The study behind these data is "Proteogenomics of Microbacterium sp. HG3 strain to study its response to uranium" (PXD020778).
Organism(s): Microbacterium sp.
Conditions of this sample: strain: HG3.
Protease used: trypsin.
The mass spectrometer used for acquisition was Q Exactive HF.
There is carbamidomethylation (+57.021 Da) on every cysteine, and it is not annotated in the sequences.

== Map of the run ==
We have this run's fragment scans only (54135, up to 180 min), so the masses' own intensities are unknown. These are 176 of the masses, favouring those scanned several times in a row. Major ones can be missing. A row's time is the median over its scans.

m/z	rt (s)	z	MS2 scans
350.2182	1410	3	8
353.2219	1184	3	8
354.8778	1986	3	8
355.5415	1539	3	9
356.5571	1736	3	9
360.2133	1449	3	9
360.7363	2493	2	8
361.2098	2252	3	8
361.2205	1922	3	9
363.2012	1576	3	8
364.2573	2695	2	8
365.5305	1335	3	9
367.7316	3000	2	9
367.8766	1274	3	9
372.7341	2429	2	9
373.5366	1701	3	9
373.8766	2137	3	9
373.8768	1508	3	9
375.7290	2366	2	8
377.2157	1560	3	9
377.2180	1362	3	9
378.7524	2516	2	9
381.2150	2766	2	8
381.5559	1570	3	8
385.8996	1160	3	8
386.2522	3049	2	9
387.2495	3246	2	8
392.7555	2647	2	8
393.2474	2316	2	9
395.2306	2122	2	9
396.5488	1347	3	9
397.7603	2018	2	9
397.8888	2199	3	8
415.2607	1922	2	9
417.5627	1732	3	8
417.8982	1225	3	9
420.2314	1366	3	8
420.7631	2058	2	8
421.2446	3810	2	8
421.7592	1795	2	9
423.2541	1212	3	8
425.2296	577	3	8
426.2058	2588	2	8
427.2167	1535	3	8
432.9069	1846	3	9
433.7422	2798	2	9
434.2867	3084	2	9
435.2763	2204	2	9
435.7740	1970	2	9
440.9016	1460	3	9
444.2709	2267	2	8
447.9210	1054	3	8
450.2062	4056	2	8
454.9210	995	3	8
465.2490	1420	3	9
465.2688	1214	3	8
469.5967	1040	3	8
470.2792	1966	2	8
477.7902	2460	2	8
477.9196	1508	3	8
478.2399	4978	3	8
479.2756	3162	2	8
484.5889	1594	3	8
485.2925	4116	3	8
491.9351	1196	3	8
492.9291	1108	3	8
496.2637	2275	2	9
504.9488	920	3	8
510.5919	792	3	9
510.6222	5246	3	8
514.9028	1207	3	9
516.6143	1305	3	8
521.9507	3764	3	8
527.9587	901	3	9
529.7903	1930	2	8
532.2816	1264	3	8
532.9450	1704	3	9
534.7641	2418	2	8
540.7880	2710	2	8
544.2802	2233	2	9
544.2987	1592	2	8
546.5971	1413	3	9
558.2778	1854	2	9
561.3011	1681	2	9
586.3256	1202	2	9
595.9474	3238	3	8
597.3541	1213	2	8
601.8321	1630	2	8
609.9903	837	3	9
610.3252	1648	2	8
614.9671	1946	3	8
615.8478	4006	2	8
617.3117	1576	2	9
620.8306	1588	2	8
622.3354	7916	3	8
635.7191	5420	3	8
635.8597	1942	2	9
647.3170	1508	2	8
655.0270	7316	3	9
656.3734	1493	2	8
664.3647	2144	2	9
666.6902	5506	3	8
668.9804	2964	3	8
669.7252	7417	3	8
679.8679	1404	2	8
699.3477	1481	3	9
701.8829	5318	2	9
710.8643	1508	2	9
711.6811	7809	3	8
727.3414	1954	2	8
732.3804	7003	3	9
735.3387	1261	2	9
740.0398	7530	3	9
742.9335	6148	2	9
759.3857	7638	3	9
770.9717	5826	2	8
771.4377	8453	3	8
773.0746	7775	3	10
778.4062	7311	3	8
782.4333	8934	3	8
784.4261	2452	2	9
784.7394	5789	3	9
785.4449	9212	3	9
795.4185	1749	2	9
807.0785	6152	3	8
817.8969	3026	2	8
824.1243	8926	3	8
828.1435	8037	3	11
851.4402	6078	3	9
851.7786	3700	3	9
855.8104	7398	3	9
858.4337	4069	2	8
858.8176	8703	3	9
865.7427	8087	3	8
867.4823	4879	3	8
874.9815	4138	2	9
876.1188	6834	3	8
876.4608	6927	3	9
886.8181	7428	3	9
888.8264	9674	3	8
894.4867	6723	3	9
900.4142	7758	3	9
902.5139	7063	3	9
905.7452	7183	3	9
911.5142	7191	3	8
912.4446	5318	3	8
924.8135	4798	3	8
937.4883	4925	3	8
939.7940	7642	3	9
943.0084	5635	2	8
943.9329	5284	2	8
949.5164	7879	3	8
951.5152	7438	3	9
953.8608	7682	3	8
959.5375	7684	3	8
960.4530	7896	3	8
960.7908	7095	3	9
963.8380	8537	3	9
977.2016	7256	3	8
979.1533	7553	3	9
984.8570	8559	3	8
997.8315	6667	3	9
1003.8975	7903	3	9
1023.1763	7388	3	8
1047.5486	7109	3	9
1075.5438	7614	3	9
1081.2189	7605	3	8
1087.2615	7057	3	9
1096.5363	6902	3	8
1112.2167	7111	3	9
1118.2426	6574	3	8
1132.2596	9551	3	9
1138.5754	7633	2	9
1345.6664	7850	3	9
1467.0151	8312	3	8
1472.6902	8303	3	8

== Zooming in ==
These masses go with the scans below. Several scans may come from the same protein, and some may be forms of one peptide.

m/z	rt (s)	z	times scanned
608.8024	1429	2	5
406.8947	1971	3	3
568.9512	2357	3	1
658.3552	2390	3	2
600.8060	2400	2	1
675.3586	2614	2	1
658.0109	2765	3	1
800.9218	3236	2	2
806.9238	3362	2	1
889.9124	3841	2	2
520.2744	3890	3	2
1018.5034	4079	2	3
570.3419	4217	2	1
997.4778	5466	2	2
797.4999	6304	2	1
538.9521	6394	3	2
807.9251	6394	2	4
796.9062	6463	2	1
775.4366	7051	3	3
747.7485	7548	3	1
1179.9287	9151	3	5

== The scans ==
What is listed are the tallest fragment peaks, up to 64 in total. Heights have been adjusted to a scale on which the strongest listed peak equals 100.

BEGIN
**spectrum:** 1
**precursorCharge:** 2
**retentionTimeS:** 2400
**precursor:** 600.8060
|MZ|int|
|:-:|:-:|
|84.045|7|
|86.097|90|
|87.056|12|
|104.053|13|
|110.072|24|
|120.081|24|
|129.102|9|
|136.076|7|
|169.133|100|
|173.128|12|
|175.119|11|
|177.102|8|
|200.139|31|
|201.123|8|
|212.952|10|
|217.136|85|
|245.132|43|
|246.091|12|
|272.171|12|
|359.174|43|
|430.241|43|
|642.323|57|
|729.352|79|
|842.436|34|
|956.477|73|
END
Candidate: LMNLSPDTGPR
Assignment confidence: near certain, 99%
Source protein: Uncharacterized protein (MLI01_31650, A0A4Y4BCW4, Microbacterium maritypicum)
Assignments: imm L/I 86.10, imm N 87.06, imm M 104.05, LS-28 internal 173.13, y1 175.12, LS internal 201.12, a2 217.14, b2 245.13, MN internal 246.09, y2 272.17, b3 359.17, y4 430.24, y6 642.32, y7 729.35, y8 842.44, y9 956.48

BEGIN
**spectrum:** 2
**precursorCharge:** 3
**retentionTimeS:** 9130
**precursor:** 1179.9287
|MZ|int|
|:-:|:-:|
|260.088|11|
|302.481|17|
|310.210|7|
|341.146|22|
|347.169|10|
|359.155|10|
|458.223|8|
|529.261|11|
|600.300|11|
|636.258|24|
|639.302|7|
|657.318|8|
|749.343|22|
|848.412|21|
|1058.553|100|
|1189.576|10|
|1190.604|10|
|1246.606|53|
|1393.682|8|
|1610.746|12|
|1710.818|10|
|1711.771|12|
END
Candidate: none found

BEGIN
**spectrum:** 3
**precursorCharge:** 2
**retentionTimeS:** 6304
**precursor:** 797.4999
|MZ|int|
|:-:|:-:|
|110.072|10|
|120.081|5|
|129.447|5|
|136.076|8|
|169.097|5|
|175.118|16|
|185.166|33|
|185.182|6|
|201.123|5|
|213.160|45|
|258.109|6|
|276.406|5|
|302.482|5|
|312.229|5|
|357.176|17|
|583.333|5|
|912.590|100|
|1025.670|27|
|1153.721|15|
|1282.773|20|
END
Candidate: VLVEQLPTVTLLLR
Assignment confidence: very likely, 90%
Assignments: y1 175.12, a2 185.17, TV internal 201.12, b2 213.16, EQ internal 258.11, b3 312.23, VEQ internal 357.18, y8 912.59, y9 1025.67, y10 1153.72, y11 1282.77

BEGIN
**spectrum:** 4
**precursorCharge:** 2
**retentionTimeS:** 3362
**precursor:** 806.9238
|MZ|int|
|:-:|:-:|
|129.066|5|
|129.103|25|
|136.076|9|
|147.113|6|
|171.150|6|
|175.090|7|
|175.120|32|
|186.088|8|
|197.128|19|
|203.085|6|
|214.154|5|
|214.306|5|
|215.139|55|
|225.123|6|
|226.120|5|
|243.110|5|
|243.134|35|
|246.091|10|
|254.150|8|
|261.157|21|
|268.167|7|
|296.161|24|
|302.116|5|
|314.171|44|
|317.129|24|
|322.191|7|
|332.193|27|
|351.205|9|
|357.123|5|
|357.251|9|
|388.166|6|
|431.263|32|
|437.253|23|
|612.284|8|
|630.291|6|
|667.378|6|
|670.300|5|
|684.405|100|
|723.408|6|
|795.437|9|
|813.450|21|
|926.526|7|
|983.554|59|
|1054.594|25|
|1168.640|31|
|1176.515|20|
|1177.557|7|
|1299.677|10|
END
Candidate: no reliable match

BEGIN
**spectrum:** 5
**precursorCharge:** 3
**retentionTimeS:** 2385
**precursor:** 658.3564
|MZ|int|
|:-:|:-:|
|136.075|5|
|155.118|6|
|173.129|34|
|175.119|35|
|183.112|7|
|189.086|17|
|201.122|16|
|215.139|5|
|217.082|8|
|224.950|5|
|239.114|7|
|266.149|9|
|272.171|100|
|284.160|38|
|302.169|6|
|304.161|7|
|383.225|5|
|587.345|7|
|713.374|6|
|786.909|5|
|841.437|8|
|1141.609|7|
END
Candidate: VTTVFGGVSQRPQEQALR
Assignment confidence: very likely, 90%
Source protein: DEAD/DEAH box helicase (PWF71_11020, A0AAJ5V6W4, Microbacterium maritypicum)
Assignments: a2 173.13, y1 175.12, b2-18 183.11, b2 201.12, b3-18 284.16, b3 302.17, VFG internal 304.16, b4-18 383.23, y13^2+ 713.37, y14^2+ 786.91, y7 841.44

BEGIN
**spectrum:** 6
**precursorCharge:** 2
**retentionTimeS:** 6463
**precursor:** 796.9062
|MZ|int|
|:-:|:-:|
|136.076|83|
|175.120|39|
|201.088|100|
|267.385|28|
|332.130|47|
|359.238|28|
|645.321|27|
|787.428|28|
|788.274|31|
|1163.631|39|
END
Candidate: AEMVDFIDAELLAR
Assignment confidence: very likely, 90%
Assignments: y1 175.12, b2 201.09, b3 332.13, y3 359.24, y7 787.43

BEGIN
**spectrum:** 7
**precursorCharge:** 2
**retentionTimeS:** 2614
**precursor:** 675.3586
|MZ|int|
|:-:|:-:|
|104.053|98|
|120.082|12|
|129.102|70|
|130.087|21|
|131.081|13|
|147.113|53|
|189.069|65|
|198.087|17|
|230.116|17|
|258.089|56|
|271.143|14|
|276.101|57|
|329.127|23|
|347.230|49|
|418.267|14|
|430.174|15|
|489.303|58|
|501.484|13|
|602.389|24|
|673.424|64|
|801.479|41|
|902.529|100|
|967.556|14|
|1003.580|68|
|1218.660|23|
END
Candidate: MGSATTQALAASIK
Assignment confidence: near certain, 99%
Source protein: ATP synthase subunit delta (atpH, A0AAD3ZZS2, Microbacterium maritypicum)
Assignments: imm M 104.05, y1-18 129.10, y1-17 130.09, y1 147.11, b2 189.07, TQ internal 230.12, b3-18 258.09, b3 276.10, b4-18 329.13, y3 347.23, y4 418.27, b5-18 430.17, y5 489.30, y6 602.39, y7 673.42, y8 801.48, y9 902.53, y10 1003.58, y13 1218.66

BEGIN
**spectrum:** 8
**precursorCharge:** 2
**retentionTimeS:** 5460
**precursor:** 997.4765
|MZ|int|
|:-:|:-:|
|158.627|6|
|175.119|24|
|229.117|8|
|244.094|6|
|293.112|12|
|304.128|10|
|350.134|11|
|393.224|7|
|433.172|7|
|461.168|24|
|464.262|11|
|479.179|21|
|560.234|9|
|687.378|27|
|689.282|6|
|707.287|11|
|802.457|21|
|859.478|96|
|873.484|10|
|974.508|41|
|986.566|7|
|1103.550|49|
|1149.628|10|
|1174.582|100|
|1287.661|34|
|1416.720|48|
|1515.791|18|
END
Candidate: EGYEVEIAEDGPGALAAFR
Assignment confidence: near certain, 99%
Source protein: Response regulator transcription factor (NMQ05_13705, A0ACD4B3B3, Microbacterium maritypicum)
Assignments: y1 175.12, EV internal 229.12, YE internal 293.11, b3 350.13, y3 393.22, b4-18 461.17, y4 464.26, b4 479.18, b5-18 560.23, b6-18 689.28, b6 707.29, y8 802.46, y9 859.48, y10 974.51, y11 1103.55, y12 1174.58, y13 1287.66, y14 1416.72, y15 1515.79
Probably mixed in: TM[Oxidation]AATHELATALDGVDQVYLSVPSQSLR, 3+, precursor 997.17. Ions: y6 687.38, y8 873.48, y9 986.57, y10 1149.63

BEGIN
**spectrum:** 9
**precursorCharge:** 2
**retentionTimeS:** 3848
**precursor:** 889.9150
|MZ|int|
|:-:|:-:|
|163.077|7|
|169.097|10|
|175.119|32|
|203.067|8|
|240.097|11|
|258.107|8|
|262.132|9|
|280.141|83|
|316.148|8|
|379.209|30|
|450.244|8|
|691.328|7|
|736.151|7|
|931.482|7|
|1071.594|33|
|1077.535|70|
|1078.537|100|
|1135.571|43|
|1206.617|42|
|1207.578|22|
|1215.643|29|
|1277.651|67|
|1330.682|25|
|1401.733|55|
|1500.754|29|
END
Candidate: SDLEQEPSSAAGLFGDR
Assignment confidence: very likely, 90%
Assignments: y1 175.12, b2 203.07, b3 316.15, y11 1077.54
Probably mixed in: AAHVADGSPLAVLNASMR, 2+, precursor 890.46. Ions: b3 280.14, b4 379.21, b5 450.24, y10 1071.59, y13 1330.68

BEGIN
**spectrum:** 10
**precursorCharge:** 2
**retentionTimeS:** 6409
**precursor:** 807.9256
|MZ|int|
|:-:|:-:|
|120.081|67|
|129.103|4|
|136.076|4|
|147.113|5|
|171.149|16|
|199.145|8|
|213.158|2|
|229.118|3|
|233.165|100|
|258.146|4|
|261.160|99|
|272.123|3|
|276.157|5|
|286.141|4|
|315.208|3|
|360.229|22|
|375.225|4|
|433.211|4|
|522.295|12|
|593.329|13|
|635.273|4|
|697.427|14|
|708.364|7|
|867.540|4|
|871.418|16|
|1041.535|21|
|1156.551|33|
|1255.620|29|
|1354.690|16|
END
Candidate: FIVVDGLYDAFVEK
Assignment confidence: near certain, 99%
Assignments: imm F 120.08, y1-18 129.10, imm Y 136.08, y1 147.11, VV-28 internal 171.15, VV internal 199.15, IV internal 213.16, VE internal 229.12, a2 233.17, y2-18 258.15, b2 261.16, VDG internal 272.12, y2 276.16, DGL internal 286.14, b3 360.23, y3 375.23, DAFV internal 433.21, y4 522.30, y5 593.33, y6 708.36, y7 871.42, y9 1041.54, y10 1156.55, y11 1255.62, y12 1354.69

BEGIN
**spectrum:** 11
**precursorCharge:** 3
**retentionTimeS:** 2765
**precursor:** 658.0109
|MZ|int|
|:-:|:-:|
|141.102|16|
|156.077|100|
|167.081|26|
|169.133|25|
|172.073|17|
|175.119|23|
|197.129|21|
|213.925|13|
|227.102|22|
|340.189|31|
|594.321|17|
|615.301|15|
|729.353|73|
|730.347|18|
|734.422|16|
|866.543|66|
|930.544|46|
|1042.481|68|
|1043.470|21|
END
Candidate: SRIEENPSEPVM[Oxidation]LVTVR
Assignment confidence: very likely, 90%
Source protein: Response regulator transcription factor (NMQ05_13705, A0ACD4B3B3, Microbacterium maritypicum)
Assignments: y1 175.12, b6 729.35, y6 734.42, y8-64 866.54, y8 930.54, b9 1042.48

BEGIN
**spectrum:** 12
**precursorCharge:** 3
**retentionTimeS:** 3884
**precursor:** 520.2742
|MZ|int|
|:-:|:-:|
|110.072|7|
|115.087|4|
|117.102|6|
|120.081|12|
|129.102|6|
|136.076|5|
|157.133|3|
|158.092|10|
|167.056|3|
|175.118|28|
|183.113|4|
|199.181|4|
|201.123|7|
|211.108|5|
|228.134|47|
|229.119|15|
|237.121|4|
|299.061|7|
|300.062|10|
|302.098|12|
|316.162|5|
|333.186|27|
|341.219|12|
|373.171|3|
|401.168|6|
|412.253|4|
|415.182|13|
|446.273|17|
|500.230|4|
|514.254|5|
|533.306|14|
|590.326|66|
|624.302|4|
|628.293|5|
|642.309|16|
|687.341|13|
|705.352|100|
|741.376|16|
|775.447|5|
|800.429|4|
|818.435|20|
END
Candidate: VQIADDVIDGSISAR
Assignment confidence: near certain, 99%
Source protein: ATP synthase subunit delta (atpH, A0AAD3ZZS2, Microbacterium maritypicum)
Assignments: y1-17 158.09, y1 175.12, SI-18 internal 183.11, SI internal 201.12, b2-17 211.11, b2 228.13, ID internal 229.12, ADD internal 302.10, y3-17 316.16, y3 333.19, b3 341.22, IDGS internal 373.17, ADDV internal 401.17, b4 412.25, IADD internal 415.18, y4 446.27, y5 533.31, y6 590.33, b6-18 624.30, b6 642.31, y7-18 687.34, y7 705.35, b7 741.38, y8-18 800.43, y8 818.44

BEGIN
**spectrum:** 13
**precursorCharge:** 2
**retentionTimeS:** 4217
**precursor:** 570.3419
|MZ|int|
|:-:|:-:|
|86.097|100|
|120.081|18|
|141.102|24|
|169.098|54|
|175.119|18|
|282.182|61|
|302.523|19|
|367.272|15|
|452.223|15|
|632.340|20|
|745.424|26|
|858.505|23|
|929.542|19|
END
Candidate: LPALIDAGLTR
Assignment confidence: near certain, 99%
Assignments: imm L/I 86.10, PA-28 internal 141.10, PA internal 169.10, y1 175.12, b3 282.18, y6 632.34, y7 745.42, y8 858.51, y9 929.54

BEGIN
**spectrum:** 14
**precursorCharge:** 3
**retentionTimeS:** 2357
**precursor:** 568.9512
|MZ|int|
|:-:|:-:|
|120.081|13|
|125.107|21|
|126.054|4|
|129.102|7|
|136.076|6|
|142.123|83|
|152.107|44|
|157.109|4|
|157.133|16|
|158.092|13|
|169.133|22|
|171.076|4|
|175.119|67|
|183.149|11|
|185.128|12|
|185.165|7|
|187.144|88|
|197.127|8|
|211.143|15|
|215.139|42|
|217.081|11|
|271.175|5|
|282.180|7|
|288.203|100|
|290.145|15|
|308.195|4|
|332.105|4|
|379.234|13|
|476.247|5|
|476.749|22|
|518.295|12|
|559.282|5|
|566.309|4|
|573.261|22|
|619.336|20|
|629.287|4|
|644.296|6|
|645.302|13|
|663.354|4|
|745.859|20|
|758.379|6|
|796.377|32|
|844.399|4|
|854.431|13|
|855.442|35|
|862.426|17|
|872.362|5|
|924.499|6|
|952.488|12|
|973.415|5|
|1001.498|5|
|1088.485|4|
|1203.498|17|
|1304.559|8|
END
Candidate: LTDDELRNETTELR
Assignment confidence: near certain, 99%
Assignments: y1-18 157.11, y1-17 158.09, y1 175.12, a2 187.14, b2-18 197.13, b2 215.14, TD internal 217.08, y2-17 271.18, y2 288.20, y4 518.30, y9^2+ 566.31, y5 619.34, y12^2+ 745.86, y13^2+ 796.38, y7 862.43, y8-17 1001.50
Probably mixed in: ALPPLAPGEDR, 2+, precursor 568.31. Ions: b2 185.13, b3 282.18, y2 290.15, b4 379.23, y5 573.26, y6 644.30, y8 854.43

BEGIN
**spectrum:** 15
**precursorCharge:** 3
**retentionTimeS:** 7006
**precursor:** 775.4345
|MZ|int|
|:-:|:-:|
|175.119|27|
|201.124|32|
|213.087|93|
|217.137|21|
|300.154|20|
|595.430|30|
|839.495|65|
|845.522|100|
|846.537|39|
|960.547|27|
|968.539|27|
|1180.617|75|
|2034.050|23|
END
Candidate: RILLVEDEPDLADPLAYLLR
Assignment confidence: very likely, 90%
Source protein: Response regulator transcription factor (NMQ05_13705, A0ACD4B3B3, Microbacterium maritypicum)
Assignments: y1 175.12, PD internal 213.09, DLA internal 300.15, b5 595.43, b7 839.50, y7 845.52, y8 960.55, b8 968.54, b10 1180.62

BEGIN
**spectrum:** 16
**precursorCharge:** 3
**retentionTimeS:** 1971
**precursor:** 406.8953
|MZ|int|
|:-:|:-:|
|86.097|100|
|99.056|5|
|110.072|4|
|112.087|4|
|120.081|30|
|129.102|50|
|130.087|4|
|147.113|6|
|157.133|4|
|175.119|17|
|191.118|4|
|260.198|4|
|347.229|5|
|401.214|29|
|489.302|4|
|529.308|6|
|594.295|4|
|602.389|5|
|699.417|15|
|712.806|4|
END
Against scan 7, the neutral mass is about 131.04 Da lighter. The peaks in common include that scan's y1, y3, y5 and y6.
Candidate: GSATTQALAASIK
Assignment confidence: very likely, 90%
Source protein: ATP synthase subunit delta (atpH, A0AAD3ZZS2, Microbacterium maritypicum)
Assignments: imm L/I 86.10, y1-18 129.10, y1-17 130.09, y1 147.11, y2 260.20, y3 347.23, prec-17^3+ 401.21, y5 489.30, y11-17^2+ 529.31, y6 602.39

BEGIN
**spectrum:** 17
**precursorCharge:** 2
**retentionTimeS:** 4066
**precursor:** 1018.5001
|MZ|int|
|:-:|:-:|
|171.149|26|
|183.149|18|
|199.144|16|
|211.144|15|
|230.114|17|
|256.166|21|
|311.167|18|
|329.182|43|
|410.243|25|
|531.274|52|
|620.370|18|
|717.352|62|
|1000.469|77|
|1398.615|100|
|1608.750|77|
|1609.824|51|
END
Candidate: VVGATPLPADDPADWPEGTK
Assignment confidence: very likely, 90%
Assignments: a2 171.15, PL-28 internal 183.15, b2 199.14, PL internal 211.14, GAT internal 230.11, b3 256.17, VGAT internal 329.18, b5-18 410.24, y5 531.27, b7-18 620.37, y6 717.35, y9 1000.47, y13 1398.62, y15 1608.75

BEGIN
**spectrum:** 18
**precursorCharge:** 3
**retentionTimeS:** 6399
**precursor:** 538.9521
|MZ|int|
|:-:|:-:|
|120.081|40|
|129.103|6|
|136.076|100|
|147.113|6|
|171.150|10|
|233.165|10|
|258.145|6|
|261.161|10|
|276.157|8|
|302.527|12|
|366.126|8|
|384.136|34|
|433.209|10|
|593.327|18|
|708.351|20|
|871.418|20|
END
The same neutral mass as scan 10, at another charge and at about the same time. Shared peaks include that scan's b2, y1, y2, y5, y6 and y7.
Candidate: FIVVDGLYDAFVEK
Assignment confidence: very likely, 90%
Assignments: imm F 120.08, y1-18 129.10, imm Y 136.08, y1 147.11, a2 233.17, y2-18 258.15, b2 261.16, y2 276.16, DAFV internal 433.21, y5 593.33, y6 708.35, y7 871.42

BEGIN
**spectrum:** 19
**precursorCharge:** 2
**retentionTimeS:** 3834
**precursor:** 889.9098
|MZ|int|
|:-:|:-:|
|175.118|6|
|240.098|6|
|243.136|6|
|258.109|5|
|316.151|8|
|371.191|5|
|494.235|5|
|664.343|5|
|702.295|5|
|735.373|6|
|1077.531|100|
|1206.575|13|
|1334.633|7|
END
The same precursor as scan 9 and at about the same time. Recurring here: that scan's b3, y1 and y11.
Candidate: SDLEQEPSSAAGLFGDR
Assignment confidence: near certain, 99%
Assignments: y1 175.12, EQ-18 internal 240.10, LE internal 243.14, EQ internal 258.11, b3 316.15, LEQ internal 371.19, y4 494.24, y6 664.34, b6 702.30, y7 735.37, y11 1077.53, y12 1206.58, y13 1334.63

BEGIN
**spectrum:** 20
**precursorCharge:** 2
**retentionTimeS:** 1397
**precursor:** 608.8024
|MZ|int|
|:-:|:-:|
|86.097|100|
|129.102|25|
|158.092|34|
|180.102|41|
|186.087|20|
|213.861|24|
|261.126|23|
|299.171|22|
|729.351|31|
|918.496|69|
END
Candidate: LM[Oxidation]NLSPDTGPR
Assignment confidence: toss-up, 60%
Could also be: none of these (toss-up, 40%)
Source protein: Uncharacterized protein (MLI01_31650, A0A4Y4BCW4, Microbacterium maritypicum), if the peptide is right
Assignments: imm L/I 86.10, y1-17 158.09, b2 261.13, y7 729.35

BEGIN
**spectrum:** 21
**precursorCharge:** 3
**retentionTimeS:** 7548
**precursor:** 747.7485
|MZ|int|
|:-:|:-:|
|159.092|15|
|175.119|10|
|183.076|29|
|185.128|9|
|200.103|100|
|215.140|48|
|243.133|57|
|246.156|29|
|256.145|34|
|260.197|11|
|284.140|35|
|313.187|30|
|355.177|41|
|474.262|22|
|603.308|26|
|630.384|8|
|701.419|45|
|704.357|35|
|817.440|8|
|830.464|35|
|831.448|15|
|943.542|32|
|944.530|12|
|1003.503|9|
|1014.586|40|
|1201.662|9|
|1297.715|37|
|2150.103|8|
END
Candidate: AQLFASGVGLPWALEAQELLK
Assignment confidence: near certain, 99%
Assignments: imm W 159.09, b2-17 183.08, AL internal 185.13, b2 200.10, LE-28 internal 215.14, LE internal 243.13, PW-28 internal 256.15, y2 260.20, PW internal 284.14, b3 313.19, PWA internal 355.18, y5 630.38, y6 701.42, y7 830.46, b9 831.45, y8 943.54, b10 944.53, y9 1014.59, y11 1297.72

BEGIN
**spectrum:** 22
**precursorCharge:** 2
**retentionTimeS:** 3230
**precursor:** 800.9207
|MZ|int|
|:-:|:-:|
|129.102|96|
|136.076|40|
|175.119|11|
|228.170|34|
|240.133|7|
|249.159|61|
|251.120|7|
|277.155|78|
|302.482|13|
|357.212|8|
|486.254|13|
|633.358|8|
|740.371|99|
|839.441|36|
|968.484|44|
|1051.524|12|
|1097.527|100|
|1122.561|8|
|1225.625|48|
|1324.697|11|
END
Candidate: LYVKEEVPFYTGR
Assignment confidence: near certain, 99%
Assignments: imm Y 136.08, y1 175.12, VK internal 228.17, a2 249.16, b2 277.16, VKE internal 357.21, VKEE internal 486.25, b5 633.36, y6 740.37, y7 839.44, y8 968.48, y9 1097.53, y10 1225.63, y11 1324.70

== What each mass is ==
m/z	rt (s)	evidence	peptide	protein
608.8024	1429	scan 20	LM[Oxidation]NLSPDTGPR (uncertain)	Uncharacterized protein (A0A4Y4BCW4), if the peptide is right
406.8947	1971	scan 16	GSATTQALAASIK	atpH
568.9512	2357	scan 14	LTDDELRNETTELR	-
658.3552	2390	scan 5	VTTVFGGVSQRPQEQALR	DEAD/DEAH box helicase (A0AAJ5V6W4)
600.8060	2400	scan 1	LMNLSPDTGPR	Uncharacterized protein (A0A4Y4BCW4)
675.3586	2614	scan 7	MGSATTQALAASIK	atpH
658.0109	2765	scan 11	SRIEENPSEPVM[Oxidation]LVTVR	Response regulator transcription factor (A0ACD4B3B3)
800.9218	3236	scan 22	LYVKEEVPFYTGR	-
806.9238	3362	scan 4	unknown	-
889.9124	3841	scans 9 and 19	SDLEQEPSSAAGLFGDR	-
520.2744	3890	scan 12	VQIADDVIDGSISAR	atpH
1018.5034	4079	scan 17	VVGATPLPADDPADWPEGTK	-
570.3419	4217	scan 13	LPALIDAGLTR	-
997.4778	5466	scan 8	EGYEVEIAEDGPGALAAFR	Response regulator transcription factor (A0ACD4B3B3)
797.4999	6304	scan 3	VLVEQLPTVTLLLR	-
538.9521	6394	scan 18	FIVVDGLYDAFVEK	-
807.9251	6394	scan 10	FIVVDGLYDAFVEK	-
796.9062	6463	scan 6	AEMVDFIDAELLAR	-
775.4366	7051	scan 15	RILLVEDEPDLADPLAYLLR	Response regulator transcription factor (A0ACD4B3B3)
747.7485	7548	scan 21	AQLFASGVGLPWALEAQELLK	-
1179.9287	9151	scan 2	unknown	-

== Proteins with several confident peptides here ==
- Scans 7, 12 and 16: 3 peptides of ATP synthase subunit delta (atpH, A0AAD3ZZS2, Microbacterium maritypicum). These scans cover residues 1-14 and 239-253 of its 263 residues.
- Scans 8, 11 and 15: 3 peptides of Response regulator transcription factor (NMQ05_13705, A0ACD4B3B3, Microbacterium maritypicum). These scans cover residues 3-22, 24-42 and 203-219 of its 227 residues.